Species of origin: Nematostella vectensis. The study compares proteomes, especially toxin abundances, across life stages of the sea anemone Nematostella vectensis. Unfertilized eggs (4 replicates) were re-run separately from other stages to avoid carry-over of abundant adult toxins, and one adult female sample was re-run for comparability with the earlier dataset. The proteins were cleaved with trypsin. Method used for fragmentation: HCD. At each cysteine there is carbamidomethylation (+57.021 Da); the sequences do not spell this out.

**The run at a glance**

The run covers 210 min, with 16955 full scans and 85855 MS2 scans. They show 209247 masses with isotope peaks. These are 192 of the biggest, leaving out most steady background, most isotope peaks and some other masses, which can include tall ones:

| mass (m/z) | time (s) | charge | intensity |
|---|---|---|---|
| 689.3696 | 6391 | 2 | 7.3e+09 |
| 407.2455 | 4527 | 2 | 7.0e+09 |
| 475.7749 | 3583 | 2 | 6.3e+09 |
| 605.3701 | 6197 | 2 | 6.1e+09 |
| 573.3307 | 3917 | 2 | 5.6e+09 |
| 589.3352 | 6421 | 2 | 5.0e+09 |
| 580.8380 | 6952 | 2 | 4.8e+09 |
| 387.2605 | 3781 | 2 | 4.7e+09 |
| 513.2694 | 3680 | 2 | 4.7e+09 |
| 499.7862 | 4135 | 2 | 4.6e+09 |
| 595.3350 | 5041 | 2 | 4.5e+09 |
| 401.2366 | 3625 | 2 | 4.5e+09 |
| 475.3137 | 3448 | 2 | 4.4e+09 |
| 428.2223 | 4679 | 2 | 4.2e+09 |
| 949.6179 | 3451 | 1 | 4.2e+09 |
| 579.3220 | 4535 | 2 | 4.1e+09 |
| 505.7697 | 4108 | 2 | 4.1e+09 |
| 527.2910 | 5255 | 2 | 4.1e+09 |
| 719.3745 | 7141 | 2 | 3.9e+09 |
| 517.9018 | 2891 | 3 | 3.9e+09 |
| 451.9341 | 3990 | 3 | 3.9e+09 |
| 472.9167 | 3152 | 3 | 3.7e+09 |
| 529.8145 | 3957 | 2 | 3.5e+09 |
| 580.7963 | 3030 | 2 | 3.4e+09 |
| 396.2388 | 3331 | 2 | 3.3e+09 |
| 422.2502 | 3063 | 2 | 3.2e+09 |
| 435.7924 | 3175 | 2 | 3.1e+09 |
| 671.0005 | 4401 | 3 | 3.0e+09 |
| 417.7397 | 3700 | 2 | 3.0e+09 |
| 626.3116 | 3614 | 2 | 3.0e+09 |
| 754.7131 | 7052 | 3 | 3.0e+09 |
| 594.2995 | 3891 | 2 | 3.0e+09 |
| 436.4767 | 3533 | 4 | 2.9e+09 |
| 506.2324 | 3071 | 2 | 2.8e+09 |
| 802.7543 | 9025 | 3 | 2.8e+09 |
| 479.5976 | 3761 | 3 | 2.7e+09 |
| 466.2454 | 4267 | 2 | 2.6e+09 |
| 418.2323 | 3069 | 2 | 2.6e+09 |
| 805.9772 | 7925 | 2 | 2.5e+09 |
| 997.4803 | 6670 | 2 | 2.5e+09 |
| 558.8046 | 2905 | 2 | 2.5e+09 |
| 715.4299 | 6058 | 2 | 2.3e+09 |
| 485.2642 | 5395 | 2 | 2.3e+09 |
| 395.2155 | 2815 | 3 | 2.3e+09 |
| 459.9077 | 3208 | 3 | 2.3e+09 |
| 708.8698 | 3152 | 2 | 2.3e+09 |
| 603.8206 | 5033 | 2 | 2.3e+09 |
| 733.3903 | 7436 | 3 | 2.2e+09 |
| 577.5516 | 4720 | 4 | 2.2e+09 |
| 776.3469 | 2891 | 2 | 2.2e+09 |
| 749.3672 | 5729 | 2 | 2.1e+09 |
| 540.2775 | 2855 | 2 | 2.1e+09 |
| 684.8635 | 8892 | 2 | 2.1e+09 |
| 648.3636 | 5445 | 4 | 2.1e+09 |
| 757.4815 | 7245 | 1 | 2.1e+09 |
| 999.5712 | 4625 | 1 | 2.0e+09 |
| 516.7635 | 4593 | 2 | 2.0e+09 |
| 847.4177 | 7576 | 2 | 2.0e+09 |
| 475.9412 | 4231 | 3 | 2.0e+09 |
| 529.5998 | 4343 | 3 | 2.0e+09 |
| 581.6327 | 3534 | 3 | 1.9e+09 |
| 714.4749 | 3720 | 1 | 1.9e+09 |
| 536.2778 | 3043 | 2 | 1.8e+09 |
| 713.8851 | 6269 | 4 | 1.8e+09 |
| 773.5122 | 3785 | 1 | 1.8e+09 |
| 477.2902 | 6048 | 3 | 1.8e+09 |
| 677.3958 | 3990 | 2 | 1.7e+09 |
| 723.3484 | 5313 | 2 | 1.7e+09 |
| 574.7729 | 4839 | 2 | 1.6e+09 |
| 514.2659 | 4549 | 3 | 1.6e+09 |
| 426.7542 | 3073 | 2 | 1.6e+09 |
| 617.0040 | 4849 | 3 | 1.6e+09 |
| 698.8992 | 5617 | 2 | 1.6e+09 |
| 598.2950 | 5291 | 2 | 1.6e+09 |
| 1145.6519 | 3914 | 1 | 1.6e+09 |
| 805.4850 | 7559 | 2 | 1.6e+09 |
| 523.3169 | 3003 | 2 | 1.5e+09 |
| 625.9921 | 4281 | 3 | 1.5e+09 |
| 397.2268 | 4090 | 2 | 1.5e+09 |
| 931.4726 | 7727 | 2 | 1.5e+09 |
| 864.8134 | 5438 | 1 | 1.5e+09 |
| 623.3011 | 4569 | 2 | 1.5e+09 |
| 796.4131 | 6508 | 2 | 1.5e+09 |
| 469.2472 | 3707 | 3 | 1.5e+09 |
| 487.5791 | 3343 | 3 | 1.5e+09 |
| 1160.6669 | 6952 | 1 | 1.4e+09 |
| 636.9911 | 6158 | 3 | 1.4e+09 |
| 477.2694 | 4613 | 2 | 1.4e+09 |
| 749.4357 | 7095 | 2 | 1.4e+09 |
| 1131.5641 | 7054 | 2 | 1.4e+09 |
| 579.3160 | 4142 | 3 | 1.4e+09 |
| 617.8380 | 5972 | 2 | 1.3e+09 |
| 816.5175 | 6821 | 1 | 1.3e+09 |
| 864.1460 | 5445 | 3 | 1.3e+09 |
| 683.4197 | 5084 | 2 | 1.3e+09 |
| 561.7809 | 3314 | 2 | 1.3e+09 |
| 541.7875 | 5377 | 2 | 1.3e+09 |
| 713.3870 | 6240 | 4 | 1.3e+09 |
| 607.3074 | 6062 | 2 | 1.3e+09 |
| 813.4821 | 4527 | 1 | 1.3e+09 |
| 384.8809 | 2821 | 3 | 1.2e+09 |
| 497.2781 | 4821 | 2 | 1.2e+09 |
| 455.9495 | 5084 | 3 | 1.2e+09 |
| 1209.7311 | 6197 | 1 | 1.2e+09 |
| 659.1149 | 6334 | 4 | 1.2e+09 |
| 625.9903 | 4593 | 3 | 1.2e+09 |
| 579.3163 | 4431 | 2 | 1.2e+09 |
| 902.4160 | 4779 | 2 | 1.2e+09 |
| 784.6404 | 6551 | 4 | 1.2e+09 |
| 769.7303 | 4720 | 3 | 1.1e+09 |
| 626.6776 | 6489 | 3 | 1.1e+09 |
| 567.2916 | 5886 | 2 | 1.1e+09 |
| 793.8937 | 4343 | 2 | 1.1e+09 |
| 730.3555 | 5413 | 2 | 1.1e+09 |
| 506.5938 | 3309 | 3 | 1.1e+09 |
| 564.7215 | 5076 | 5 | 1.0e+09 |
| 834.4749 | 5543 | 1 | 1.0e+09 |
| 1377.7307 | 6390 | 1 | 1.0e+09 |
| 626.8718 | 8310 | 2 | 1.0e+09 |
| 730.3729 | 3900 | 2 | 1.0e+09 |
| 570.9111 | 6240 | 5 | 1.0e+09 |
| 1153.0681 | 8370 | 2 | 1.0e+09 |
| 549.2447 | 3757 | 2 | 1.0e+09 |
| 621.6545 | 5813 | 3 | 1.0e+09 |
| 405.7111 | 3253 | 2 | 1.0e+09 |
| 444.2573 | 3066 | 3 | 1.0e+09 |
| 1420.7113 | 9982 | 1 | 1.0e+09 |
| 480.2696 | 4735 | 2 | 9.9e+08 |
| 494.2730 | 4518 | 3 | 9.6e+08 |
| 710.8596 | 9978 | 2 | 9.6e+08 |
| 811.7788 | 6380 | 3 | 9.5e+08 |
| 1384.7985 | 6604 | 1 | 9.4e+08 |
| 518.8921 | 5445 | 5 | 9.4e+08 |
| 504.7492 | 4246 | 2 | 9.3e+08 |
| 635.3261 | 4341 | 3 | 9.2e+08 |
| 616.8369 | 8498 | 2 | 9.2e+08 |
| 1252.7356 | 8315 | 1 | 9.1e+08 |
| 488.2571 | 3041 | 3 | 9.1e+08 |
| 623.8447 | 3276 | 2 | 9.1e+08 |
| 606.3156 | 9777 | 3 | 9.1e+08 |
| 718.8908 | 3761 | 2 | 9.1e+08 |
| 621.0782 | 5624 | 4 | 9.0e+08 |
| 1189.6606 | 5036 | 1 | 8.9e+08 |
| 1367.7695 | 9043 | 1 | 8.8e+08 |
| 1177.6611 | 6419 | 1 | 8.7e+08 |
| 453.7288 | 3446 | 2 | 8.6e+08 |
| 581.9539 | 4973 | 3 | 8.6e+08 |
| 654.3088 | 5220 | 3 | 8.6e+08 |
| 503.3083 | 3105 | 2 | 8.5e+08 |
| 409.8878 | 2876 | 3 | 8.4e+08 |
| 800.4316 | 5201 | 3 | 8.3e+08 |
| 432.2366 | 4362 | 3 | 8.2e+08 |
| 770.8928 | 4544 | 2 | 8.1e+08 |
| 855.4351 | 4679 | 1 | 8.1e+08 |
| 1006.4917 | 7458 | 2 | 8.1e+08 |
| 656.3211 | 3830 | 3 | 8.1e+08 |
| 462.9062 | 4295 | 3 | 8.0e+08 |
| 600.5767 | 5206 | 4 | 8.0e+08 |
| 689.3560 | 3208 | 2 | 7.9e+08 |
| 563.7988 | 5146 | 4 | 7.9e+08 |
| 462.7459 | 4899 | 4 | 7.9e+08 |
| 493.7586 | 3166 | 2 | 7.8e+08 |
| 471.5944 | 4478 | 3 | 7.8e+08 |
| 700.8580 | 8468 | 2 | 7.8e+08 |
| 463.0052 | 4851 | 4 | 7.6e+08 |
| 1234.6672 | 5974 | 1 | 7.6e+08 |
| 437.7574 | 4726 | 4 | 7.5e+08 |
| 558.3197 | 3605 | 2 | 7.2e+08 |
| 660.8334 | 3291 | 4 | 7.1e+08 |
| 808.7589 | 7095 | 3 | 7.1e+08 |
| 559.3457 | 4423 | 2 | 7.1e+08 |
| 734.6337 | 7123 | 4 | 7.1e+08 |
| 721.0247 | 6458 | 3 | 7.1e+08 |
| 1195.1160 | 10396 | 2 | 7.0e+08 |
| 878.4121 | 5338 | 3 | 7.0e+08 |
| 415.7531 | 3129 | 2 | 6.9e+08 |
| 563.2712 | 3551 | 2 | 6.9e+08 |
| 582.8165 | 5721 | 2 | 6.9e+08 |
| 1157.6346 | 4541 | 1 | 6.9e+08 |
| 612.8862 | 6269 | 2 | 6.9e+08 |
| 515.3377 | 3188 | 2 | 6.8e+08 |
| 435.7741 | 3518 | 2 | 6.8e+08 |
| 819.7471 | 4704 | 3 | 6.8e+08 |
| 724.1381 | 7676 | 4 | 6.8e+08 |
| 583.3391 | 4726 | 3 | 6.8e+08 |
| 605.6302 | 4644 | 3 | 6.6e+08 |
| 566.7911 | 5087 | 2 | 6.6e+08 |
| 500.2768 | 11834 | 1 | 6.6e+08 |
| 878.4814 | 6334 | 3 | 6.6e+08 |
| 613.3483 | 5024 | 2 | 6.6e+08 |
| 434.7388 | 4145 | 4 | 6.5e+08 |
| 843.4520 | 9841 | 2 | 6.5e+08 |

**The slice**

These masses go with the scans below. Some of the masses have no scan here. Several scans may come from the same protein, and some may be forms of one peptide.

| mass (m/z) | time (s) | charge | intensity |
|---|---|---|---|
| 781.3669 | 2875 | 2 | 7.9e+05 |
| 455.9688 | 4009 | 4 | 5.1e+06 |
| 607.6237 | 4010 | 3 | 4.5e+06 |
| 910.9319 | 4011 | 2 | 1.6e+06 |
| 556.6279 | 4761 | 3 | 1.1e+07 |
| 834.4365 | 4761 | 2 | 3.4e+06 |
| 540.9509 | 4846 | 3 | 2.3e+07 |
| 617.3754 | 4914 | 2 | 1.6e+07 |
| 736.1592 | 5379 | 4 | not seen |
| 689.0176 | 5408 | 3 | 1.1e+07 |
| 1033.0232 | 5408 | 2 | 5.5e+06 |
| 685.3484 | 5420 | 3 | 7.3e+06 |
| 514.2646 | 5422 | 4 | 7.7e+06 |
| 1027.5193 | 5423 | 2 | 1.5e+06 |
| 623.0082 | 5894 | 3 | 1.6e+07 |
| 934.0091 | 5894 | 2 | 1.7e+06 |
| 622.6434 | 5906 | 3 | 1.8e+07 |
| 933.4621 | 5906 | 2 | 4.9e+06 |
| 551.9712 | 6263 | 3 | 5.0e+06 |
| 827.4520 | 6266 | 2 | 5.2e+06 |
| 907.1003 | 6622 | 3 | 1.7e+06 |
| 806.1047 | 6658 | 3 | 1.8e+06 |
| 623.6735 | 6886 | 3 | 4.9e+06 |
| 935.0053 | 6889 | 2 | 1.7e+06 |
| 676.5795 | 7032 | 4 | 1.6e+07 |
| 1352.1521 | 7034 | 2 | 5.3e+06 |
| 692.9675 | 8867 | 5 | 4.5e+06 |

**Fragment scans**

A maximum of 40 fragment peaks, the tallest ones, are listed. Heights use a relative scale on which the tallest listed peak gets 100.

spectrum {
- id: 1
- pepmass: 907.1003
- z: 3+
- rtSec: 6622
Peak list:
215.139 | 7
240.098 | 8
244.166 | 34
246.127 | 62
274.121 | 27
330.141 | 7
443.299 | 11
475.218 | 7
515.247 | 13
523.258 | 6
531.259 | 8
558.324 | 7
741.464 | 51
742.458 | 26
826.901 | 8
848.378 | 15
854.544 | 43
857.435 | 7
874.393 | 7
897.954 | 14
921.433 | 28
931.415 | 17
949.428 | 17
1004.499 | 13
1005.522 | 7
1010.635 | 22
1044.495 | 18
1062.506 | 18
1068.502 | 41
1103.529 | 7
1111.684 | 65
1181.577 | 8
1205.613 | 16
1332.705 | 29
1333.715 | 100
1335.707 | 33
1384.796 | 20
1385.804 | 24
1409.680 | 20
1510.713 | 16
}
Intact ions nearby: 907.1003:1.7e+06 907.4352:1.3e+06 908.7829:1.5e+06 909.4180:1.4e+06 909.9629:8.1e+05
Plausible peptides: {"[Acetyl]-SQKEFADTIFTGGNIFTM[Oxidation]DDAKPK": "high"}
Protein: Amidohydrolase 3 domain-containing protein (NEMVEDRAFT_v1g202708, A7RVE1)
Identified fragments:
240.098,b2-H2O
244.166,y2
330.141,internal TGGN
443.299,y4
475.218,b8++
515.247,b4
558.324,y5
848.378,b7
857.435,y8-CH4SO
921.433,y8
931.415,b8-H2O
949.428,b8
1004.499,y9-CH4SO
1044.495,b9-H2O
1062.506,b9
1068.502,y9
1181.577,y10
1409.680,y13
1510.713,y14

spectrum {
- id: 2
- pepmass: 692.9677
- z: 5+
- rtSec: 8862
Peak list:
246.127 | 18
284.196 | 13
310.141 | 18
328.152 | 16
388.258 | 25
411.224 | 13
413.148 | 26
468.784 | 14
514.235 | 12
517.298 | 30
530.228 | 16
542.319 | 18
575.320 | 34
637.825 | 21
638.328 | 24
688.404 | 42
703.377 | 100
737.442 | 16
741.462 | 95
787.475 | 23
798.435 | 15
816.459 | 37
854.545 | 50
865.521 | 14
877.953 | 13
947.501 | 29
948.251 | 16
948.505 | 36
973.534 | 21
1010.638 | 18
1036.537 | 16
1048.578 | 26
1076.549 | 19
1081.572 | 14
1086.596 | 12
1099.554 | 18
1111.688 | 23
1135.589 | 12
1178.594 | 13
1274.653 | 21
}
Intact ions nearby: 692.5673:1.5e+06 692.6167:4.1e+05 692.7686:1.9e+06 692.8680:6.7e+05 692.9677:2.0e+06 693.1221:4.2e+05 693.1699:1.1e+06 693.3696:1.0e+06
Plausible peptides: {"LGLYNLVGEISDVGTTKP[Oxidation]IAEPTEMLWEAGIK": "fairly high"}
Protein: a variant or close relative of Amidohydrolase 3 domain-containing protein (NEMVEDRAFT_v1g202708, A7RVE1)
Identified fragments:
284.196,b3
310.141,internal EPT-H2O
328.152,internal EPT
388.258,y4
411.224,internal IAEP
517.298,y5
637.825,y11++
638.328,y11++ isotope
703.377,y6
816.459,y7
947.501,y8
1076.549,y9
1274.653,b12

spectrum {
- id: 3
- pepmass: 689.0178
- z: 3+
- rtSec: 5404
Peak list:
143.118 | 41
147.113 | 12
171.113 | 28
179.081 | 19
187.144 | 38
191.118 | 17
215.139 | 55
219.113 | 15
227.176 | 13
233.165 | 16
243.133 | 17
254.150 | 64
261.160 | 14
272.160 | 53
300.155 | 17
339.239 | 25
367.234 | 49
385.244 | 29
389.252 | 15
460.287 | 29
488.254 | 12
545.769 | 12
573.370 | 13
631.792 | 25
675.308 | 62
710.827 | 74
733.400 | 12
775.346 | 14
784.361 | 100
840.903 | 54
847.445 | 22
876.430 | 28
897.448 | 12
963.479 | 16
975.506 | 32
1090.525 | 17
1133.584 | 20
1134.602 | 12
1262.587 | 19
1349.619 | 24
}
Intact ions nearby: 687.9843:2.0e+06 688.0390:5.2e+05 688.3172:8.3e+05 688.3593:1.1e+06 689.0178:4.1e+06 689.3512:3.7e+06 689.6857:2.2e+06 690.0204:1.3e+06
Plausible peptides: {"GLTLLFASGDDGANCIANKK": "high"}
Protein: Tripeptidyl-peptidase 1 (NEMVEDRAFT_v1g242624, A7S3J9)
Identified fragments:
143.118,a2
147.113,y1
171.113,b2
187.144,internal LT-CO
191.118,internal FA-CO
215.139,internal LT
219.113,internal FA
227.176,internal LL
233.165,internal LF-CO
254.150,b3-H2O
261.160,internal LF
272.160,b3
367.234,b4-H2O
385.244,b4
389.252,y3
460.287,y4
488.254,y9++
545.769,y10++
573.370,y5
631.792,y12++
675.308,y13++
710.827,y14++
733.400,y6
784.361,y15++
840.903,y16++
847.445,y7
897.448,y17++
975.506,b10
1262.587,y12
1349.619,y13

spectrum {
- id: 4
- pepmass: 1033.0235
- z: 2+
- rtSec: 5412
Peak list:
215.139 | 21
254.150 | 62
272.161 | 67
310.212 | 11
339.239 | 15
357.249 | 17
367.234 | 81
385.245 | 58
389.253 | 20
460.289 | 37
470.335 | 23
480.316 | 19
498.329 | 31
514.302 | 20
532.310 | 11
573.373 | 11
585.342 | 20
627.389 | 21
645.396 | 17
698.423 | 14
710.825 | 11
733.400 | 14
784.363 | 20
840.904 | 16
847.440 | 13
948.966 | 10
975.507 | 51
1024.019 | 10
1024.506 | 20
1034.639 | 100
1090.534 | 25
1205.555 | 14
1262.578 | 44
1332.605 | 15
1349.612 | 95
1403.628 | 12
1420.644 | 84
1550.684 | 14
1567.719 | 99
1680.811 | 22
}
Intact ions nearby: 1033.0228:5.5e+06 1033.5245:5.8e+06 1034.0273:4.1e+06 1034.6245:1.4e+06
The same neutral mass as scan 3, in a different charge state and at about the same time. Recurring here: that scan's y5, y6, y7, y12, y13, y14++, y15++ and y16++.
Plausible peptides: {"GLTLLFASGDDGANCIANKK": "high"}
Protein: Tripeptidyl-peptidase 1 (NEMVEDRAFT_v1g242624, A7S3J9)
Identified fragments:
215.139,internal LT
254.150,b3-H2O
272.161,b3
357.249,a4
367.234,b4-H2O
385.245,b4
389.253,y3
460.289,y4
470.335,a5
480.316,b5-H2O
498.329,b5
573.373,y5
627.389,b6-H2O
645.396,b6
698.423,b7-H2O
710.825,y14++
733.400,y6
784.363,y15++
840.904,y16++
847.440,y7
975.507,b10
1024.019,precursor-H2O++
1024.506,precursor-NH3++
1090.534,b11
1205.555,y11
1262.578,y12
1332.605,y13-NH3
1349.612,y13
1403.628,y14-NH3
1420.644,y14
1550.684,y15-NH3
1567.719,y15
1680.811,y16

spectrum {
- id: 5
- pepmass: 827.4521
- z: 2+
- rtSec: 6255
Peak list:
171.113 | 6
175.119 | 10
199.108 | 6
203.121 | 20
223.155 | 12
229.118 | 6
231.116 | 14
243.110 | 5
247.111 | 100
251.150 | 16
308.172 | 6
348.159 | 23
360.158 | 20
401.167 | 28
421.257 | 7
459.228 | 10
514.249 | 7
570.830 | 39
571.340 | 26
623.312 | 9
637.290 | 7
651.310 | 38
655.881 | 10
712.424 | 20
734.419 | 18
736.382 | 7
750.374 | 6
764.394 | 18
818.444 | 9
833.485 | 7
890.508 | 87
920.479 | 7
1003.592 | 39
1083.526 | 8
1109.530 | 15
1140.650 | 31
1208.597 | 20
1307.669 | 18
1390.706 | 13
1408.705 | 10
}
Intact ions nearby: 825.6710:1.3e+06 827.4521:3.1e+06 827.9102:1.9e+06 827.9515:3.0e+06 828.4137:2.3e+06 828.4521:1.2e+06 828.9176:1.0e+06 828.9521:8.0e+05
Plausible peptides: {"DDIGIHIGVYPSVLR": "high"}
Protein: Tripeptidyl-peptidase 1 (NEMVEDRAFT_v1g242624, A7S3J9)
Identified fragments:
171.113,internal IG
175.119,y1
223.155,internal IH-CO
229.118,internal DI
251.150,internal IH
308.172,internal GIH
401.167,b4
421.257,internal IGIH
514.249,b5
570.830,y10++
623.312,a6
651.310,b6
655.881,y12++
712.424,y13++
734.419,y6
764.394,b7
818.444,precursor-H2O++
833.485,y7
890.508,y8
920.479,b9
1003.592,y9
1140.650,y10

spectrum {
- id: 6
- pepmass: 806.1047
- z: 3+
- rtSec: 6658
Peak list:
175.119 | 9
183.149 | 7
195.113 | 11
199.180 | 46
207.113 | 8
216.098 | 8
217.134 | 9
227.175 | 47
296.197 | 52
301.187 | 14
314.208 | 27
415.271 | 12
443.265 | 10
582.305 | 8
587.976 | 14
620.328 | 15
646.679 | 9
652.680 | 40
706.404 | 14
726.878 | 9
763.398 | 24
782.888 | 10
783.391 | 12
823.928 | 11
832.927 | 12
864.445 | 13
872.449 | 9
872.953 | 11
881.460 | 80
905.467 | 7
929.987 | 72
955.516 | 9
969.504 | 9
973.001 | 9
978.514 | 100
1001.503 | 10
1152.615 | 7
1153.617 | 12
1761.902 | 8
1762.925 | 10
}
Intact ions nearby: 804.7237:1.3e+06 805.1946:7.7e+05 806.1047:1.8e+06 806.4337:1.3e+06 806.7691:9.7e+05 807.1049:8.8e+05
Plausible peptides: {"ILSFPPPPSN[Ammonia-loss]GLVLHTPENLYK": "very low"}
Protein: a variant or close relative of Amidohydrolase 3 domain-containing protein (NEMVEDRAFT_v1g202708, A7RVE1), if the peptide is right
Identified fragments:
195.113,internal PP
199.180,a2
227.175,b2
296.197,b3-H2O
314.208,b3
443.265,b4-H2O
763.398,y6
823.928,y15-H2O++
832.927,y15++
864.445,y7
872.449,y16-H2O++
872.953,y16-NH3++
881.460,y16++
929.987,y17++
969.504,y18-H2O++
978.514,y18++
1001.503,y8
1761.902,y16

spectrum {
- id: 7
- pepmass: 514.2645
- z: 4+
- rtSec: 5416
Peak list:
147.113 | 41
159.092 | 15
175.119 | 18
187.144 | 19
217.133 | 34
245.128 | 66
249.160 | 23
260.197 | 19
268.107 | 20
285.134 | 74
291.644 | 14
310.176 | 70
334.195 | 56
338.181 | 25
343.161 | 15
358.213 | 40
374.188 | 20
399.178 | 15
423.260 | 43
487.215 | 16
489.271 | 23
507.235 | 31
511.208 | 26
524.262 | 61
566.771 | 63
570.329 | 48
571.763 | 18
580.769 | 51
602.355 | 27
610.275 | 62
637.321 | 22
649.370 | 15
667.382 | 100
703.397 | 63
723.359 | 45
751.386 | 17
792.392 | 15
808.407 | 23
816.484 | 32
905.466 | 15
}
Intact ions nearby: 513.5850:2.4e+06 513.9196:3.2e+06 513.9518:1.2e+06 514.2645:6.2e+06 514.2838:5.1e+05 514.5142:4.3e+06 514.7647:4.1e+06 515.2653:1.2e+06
Plausible peptides: {"FHNNKPSMGFLNPFIYK": "high"}
Protein: Tripeptidyl-peptidase 1 (NEMVEDRAFT_v1g242624, A7S3J9)
Identified fragments:
147.113,y1
217.133,internal PF-CO
245.128,internal PF
285.134,b2
310.176,y2
334.195,y5++
358.213,internal PFI
399.178,b3
423.260,y3
507.235,b9++
570.329,y4
571.763,b10-H2O++
580.769,b10++
667.382,y5
Further peaks fit a co-eluting peptide: NMHQVLITLNDLK, charge 3, m/z 513.62; its peaks: y2 260.197, y4 489.271, b4 511.208, y5 602.355, b5 610.275, y6 703.397, b6 723.359, y7 816.484

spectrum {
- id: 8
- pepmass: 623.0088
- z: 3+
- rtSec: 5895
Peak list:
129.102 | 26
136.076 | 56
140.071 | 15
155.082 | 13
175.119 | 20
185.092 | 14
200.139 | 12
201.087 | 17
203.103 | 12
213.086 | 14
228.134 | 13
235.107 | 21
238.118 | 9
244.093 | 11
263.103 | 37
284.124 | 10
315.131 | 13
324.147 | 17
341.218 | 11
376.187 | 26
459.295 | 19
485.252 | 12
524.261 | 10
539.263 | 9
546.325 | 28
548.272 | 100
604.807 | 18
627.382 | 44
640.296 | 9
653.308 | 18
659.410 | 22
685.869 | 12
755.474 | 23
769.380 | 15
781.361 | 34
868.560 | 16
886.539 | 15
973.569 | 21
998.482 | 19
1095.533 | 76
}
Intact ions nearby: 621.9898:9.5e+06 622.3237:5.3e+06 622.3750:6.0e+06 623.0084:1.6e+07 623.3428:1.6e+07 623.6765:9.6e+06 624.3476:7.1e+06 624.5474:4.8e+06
Plausible peptides: {"HWSLEQLSNLISPSKK": "high"}
Protein: Tripeptidyl-peptidase 1 (NEMVEDRAFT_v1g242624, A7S3J9)
Identified fragments:
129.102,y1-H2O
185.092,internal SP
200.139,internal NL-CO
228.134,internal NL
324.147,b2
341.218,internal NLI
459.295,y4
524.261,b4
539.263,b9-H2O++
546.325,y5
548.272,b9++
604.807,b10++
653.308,b5
659.410,y6
755.474,y7-NH3
781.361,b6
886.539,y8
973.569,y9
1095.533,b9

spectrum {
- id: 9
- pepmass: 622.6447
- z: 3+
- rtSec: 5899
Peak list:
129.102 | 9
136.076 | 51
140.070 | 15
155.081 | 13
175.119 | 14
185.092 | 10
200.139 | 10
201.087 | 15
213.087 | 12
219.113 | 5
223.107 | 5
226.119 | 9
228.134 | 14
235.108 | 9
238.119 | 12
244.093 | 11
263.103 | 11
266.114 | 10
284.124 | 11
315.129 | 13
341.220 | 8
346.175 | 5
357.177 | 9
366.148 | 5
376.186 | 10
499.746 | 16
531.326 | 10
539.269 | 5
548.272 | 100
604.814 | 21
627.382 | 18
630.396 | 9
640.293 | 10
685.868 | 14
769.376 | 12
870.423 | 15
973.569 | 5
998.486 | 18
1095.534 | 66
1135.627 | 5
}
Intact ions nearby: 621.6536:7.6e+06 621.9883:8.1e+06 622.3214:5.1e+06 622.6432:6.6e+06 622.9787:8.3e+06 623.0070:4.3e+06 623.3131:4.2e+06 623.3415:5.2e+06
Plausible peptides: {"ETAENLLPGATFHYFR": "fairly high"}
Protein: Tripeptidyl-peptidase 1 (NEMVEDRAFT_v1g242624, A7S3J9)
Identified fragments:
136.076,immonium Y
155.081,internal PG
175.119,y1
200.139,internal NL-CO
201.087,internal AE
213.087,b2-H2O
226.119,internal PGA
228.134,internal NL
244.093,internal EN
284.124,b3-H2O
315.129,internal AEN
341.220,internal NLL
357.177,internal ENL
499.746,y8++
539.269,y9-H2O++
548.272,y9++
604.814,y10++
640.293,b6-H2O
769.376,y5
870.423,y6
998.486,y8
1095.534,y9

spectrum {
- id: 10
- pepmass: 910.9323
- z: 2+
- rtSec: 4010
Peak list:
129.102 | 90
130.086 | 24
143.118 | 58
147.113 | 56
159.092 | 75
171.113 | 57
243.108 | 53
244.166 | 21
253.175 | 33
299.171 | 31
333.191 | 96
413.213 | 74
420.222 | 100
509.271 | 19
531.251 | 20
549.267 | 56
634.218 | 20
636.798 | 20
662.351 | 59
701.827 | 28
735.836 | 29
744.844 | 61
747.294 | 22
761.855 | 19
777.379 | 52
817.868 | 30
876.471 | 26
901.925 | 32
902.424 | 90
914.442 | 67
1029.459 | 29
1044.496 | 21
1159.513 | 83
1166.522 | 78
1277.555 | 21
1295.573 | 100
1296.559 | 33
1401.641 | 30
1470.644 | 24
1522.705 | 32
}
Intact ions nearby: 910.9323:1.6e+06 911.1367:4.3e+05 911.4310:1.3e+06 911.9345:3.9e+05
Plausible peptides: {"GLQNIEHDHDIESWK": "high"}
Protein: Tripeptidyl-peptidase 1 (NEMVEDRAFT_v1g242624, A7S3J9)
Identified fragments:
129.102,y1-H2O
130.086,y1-NH3
143.118,a2
147.113,y1
159.092,immonium W
171.113,b2
243.108,internal QN
299.171,b3
333.191,y2
413.213,b4
420.222,y3
509.271,b5-NH3
531.251,y4-H2O
549.267,y4
636.798,b11++
662.351,y5
735.836,b13-H2O++
744.844,b13++
761.855,y12++
777.379,y6
901.925,precursor-H2O++
902.424,precursor-NH3++
914.442,y7
1029.459,y8
1044.496,b9
1159.513,b10
1166.522,y9
1277.555,y10-H2O
1295.573,y10
1401.641,b12
1470.644,b13-H2O
1522.705,y12

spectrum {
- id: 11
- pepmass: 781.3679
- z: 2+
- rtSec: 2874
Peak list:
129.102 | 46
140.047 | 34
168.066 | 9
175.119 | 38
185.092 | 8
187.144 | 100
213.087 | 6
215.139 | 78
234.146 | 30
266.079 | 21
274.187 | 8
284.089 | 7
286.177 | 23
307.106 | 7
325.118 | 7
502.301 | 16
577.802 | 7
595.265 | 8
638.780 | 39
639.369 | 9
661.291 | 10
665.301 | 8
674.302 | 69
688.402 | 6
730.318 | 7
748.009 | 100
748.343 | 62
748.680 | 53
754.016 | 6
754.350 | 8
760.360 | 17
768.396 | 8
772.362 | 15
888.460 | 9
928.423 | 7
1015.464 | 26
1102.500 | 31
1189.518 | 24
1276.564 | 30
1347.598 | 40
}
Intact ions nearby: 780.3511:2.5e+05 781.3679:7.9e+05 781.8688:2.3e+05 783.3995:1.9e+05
Plausible peptides: {"TLASSSSCEHEVVR": "high"}
Protein: Glutamine amidotransferase domain-containing protein (NEMVEDRAFT_v1g98072, A7RYV2)
Identified fragments:
175.119,y1
187.144,a2
215.139,b2
274.187,y2
286.177,b3
502.301,y4
595.265,y10++
638.780,y11++
639.369,y5
665.301,y12-H2O++
674.302,y12++
768.396,y6
772.362,precursor-H2O++
928.423,y7
1015.464,y8
1102.500,y9
1189.518,y10
1276.564,y11
1347.598,y12

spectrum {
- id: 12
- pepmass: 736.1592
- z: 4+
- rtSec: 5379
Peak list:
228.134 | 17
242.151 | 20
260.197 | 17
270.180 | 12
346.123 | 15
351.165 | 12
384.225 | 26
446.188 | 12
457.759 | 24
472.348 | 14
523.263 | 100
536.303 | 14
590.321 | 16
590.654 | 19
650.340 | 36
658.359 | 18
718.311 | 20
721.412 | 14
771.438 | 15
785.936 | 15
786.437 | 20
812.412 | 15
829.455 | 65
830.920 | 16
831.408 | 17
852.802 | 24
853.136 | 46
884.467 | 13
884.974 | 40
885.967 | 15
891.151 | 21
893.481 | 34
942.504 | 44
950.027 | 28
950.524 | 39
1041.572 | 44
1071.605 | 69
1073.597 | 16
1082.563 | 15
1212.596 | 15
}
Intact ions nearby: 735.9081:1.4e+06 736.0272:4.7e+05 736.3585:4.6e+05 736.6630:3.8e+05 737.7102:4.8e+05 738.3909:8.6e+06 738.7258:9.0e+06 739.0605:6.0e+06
Plausible peptides: {"VGLNPAKDFVLQSEEIKPSDKGDVLIK isolated at M+2": "fairly high"}
Protein: Glutamine amidotransferase domain-containing protein (NEMVEDRAFT_v1g98072, A7RYV2)
Identified fragments:
228.134,internal LN
242.151,internal LQ
260.197,y2
270.180,b3
346.123,internal SEE
384.225,b4
472.348,y4
536.303,y10++
658.359,internal PAKDFV
721.412,y13++
785.936,y14++
786.437,y14++ isotope
829.455,y15++
852.802,y23+++
853.136,y23+++ isotope
884.467,y16-H2O++
884.974,y16-NH3++
893.481,y16++
942.504,b9
950.027,y17++
950.524,y17++ isotope
1041.572,b10
1071.605,y10

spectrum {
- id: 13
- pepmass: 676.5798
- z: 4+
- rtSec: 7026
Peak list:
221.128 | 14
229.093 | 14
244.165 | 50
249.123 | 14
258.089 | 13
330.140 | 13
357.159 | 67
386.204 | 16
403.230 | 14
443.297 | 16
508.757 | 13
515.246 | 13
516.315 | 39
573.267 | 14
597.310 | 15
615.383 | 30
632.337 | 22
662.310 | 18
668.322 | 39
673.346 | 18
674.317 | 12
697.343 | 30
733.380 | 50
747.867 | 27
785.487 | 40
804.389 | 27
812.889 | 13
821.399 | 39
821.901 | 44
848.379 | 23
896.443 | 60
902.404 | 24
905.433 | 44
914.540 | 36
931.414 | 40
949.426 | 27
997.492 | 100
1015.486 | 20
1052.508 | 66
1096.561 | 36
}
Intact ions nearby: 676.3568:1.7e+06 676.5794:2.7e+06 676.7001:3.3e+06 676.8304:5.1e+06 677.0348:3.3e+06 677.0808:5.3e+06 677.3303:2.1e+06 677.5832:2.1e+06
Compared with scan 1, the neutral mass is about 15.99 Da lighter. Recurring here: that scan's b4, b7, b8, y2 and y4. Shifted by that mass: scan 1's y8 to 905.433, y9 to 1052.508.
Plausible peptides: {"[Acetyl]-SQKEFADTIFTGGNIFTMDDAKPK": "high"}
Protein: Amidohydrolase 3 domain-containing protein (NEMVEDRAFT_v1g202708, A7RVE1)
Identified fragments:
229.093,internal GGN
244.165,y2
249.123,b4-H2O++
330.140,internal TGGN
386.204,b3
443.297,y4
515.246,b4
662.310,b5
673.346,y6
697.343,y13++
747.867,y14++
804.389,y7
812.889,y15-NH3++
821.399,y15++
821.901,y15++ isotope
848.379,b7
905.433,y8
931.414,b8-H2O
949.426,b8
1052.508,y9
Further peaks fit a co-eluting peptide: LGGTVEDTELVEGLVLQQK, charge 3, m/z 676.70; its peaks: y3 403.230, y4 516.315, y5 615.383, y7 785.487, b9 902.404

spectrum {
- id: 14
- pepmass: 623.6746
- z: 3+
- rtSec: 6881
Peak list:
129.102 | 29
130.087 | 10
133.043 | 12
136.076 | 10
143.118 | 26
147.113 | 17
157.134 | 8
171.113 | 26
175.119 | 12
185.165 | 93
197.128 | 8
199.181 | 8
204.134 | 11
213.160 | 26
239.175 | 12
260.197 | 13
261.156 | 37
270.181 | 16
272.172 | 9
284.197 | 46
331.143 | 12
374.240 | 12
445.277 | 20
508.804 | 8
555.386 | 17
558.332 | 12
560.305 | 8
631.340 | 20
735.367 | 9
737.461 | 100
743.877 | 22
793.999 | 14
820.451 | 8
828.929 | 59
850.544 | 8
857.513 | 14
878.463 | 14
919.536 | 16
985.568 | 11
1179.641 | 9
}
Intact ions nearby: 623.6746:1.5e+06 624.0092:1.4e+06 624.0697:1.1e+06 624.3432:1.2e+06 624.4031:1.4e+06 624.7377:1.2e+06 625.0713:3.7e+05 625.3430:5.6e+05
Plausible peptides: {"IVGICFGHQLIADALGGK": "high"}
Protein: Glutamine amidotransferase domain-containing protein (NEMVEDRAFT_v1g98072, A7RYV2)
Identified fragments:
129.102,y1-H2O
130.087,y1-NH3
133.043,immonium C(cam)
143.118,internal GI-CO
147.113,y1
171.113,internal GI
185.165,a2
204.134,y2
213.160,b2
261.156,y3
270.181,b3
331.143,internal GIC
374.240,y4
445.277,y5
560.305,y6
631.340,y7
735.367,y14-NH3++
743.877,y14++
828.929,y16++
857.513,y9
878.463,y17++
985.568,y10
1179.641,y12

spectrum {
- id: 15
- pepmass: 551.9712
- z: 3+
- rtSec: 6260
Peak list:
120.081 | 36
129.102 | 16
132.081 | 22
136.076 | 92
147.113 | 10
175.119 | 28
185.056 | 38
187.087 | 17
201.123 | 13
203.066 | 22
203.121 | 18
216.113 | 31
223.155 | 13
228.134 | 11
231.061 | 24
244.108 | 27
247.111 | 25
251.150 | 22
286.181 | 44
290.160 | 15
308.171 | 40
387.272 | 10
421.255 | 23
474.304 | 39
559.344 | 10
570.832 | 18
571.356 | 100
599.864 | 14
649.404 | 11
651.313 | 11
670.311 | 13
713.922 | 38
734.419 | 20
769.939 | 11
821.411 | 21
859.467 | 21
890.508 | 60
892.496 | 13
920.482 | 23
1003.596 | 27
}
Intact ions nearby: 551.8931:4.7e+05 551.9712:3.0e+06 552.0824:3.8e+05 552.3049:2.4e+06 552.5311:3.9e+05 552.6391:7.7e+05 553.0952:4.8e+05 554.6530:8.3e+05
Same neutral mass as scan 5, in a different charge state and at about the same time. The peaks in common include scan 5's b6, b9, y1, y6, y8, y9 and y10++.
Plausible peptides: {"DDIGIHIGVYPSVLR": "high"}
Protein: Tripeptidyl-peptidase 1 (NEMVEDRAFT_v1g242624, A7S3J9)
Identified fragments:
136.076,immonium Y
175.119,y1
203.066,a2
223.155,internal IH-CO
231.061,b2
251.150,internal IH
286.181,y5++
308.171,internal GIH
387.272,y3
421.255,internal IGIH
474.304,y4
570.832,y10++
571.356,y5
651.313,b6
734.419,y6
769.939,y14++
821.411,b8
890.508,y8
920.482,b9
1003.596,y9

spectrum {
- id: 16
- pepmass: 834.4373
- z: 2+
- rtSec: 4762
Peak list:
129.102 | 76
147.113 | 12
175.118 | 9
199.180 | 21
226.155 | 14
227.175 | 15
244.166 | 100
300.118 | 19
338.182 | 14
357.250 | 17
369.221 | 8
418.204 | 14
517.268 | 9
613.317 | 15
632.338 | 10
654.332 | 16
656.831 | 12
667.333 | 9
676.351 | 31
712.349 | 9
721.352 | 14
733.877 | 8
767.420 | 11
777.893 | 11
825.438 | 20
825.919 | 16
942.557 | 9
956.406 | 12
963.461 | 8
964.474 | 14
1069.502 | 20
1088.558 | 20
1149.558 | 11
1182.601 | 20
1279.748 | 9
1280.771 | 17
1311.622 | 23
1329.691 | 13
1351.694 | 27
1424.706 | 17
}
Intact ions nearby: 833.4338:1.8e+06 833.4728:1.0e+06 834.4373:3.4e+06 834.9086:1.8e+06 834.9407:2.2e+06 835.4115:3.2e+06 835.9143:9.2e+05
Plausible peptides: {"ILESHSECILELPK": "high"}
Protein: Glutamine amidotransferase domain-containing protein (NEMVEDRAFT_v1g98072, A7RYV2)
Identified fragments:
129.102,y1-H2O
147.113,y1
199.180,a2
226.155,y2-H2O
227.175,b2
244.166,y2
357.250,y3
613.317,y10++
656.831,y11++
667.333,b6
712.349,y12-H2O++
721.352,y12++
777.893,y13++
825.438,precursor-H2O++
825.919,precursor-NH3++
956.406,b8
1069.502,b9
1088.558,y9
1311.622,b11
1424.706,b12

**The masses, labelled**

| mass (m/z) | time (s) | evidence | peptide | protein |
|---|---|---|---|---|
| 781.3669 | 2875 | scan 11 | TLASSSSCEHEVVR | Glutamine amidotransferase domain-containing protein (A7RYV2) |
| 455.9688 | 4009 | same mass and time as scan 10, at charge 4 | GLQNIEHDHDIESWK | Tripeptidyl-peptidase 1 (A7S3J9) |
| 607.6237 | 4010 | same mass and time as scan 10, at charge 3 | GLQNIEHDHDIESWK | Tripeptidyl-peptidase 1 (A7S3J9) |
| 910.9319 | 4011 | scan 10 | GLQNIEHDHDIESWK | Tripeptidyl-peptidase 1 (A7S3J9) |
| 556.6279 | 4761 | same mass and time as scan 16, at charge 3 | ILESHSECILELPK | Glutamine amidotransferase domain-containing protein (A7RYV2) |
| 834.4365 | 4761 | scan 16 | ILESHSECILELPK | Glutamine amidotransferase domain-containing protein (A7RYV2) |
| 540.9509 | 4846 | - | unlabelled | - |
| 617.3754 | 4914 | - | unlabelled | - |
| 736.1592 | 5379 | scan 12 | VGLNPAKDFVLQSEEIKPSDKGDVLIK isolated at M+2 | Glutamine amidotransferase domain-containing protein (A7RYV2) |
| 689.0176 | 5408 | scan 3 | GLTLLFASGDDGANCIANKK | Tripeptidyl-peptidase 1 (A7S3J9) |
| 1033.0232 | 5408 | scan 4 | GLTLLFASGDDGANCIANKK | Tripeptidyl-peptidase 1 (A7S3J9) |
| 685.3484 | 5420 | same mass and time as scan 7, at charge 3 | FHNNKPSMGFLNPFIYK | Tripeptidyl-peptidase 1 (A7S3J9) |
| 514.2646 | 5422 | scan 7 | FHNNKPSMGFLNPFIYK | Tripeptidyl-peptidase 1 (A7S3J9) |
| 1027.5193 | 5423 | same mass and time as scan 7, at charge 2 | FHNNKPSMGFLNPFIYK | Tripeptidyl-peptidase 1 (A7S3J9) |
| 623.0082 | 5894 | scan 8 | HWSLEQLSNLISPSKK | Tripeptidyl-peptidase 1 (A7S3J9) |
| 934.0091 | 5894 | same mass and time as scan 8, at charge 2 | HWSLEQLSNLISPSKK | Tripeptidyl-peptidase 1 (A7S3J9) |
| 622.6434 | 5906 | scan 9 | ETAENLLPGATFHYFR | Tripeptidyl-peptidase 1 (A7S3J9) |
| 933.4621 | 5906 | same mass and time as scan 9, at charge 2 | ETAENLLPGATFHYFR | Tripeptidyl-peptidase 1 (A7S3J9) |
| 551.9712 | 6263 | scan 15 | DDIGIHIGVYPSVLR | Tripeptidyl-peptidase 1 (A7S3J9) |
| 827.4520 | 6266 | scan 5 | DDIGIHIGVYPSVLR | Tripeptidyl-peptidase 1 (A7S3J9) |
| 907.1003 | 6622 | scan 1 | [Acetyl]-SQKEFADTIFTGGNIFTM[Oxidation]DDAKPK | Amidohydrolase 3 domain-containing protein (A7RVE1) |
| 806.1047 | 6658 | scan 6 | ILSFPPPPSN[Ammonia-loss]GLVLHTPENLYK (only a guess) | a variant or close relative of Amidohydrolase 3 domain-containing protein (A7RVE1), if the peptide is right |
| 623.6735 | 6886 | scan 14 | IVGICFGHQLIADALGGK | Glutamine amidotransferase domain-containing protein (A7RYV2) |
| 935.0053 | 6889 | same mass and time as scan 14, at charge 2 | IVGICFGHQLIADALGGK | Glutamine amidotransferase domain-containing protein (A7RYV2) |
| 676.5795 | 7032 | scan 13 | [Acetyl]-SQKEFADTIFTGGNIFTMDDAKPK | Amidohydrolase 3 domain-containing protein (A7RVE1) |
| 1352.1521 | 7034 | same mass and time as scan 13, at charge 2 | [Acetyl]-SQKEFADTIFTGGNIFTMDDAKPK | Amidohydrolase 3 domain-containing protein (A7RVE1) |
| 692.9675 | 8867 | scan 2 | LGLYNLVGEISDVGTTKP[Oxidation]IAEPTEMLWEAGIK | a variant or close relative of Amidohydrolase 3 domain-containing protein (A7RVE1) |

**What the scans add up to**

- Scans 1, 2 and 13: 2 peptides of Amidohydrolase 3 domain-containing protein (NEMVEDRAFT_v1g202708, A7RVE1) or of its close relatives. Scan 6 may belong here too.
- Scans 3, 4, 5, 7, 8, 9, 10 and 15: 6 peptides of Tripeptidyl-peptidase 1 (NEMVEDRAFT_v1g242624, A7S3J9). These scans cover residues 28-42, 90-105, 140-155, 216-230, 372-391 and 511-527 of its 576 residues.
- Scans 11, 12, 14 and 16: 4 peptides of Glutamine amidotransferase domain-containing protein (NEMVEDRAFT_v1g98072, A7RYV2). These scans cover residues 70-114, 124-137 and 141-154 of its 167 residues.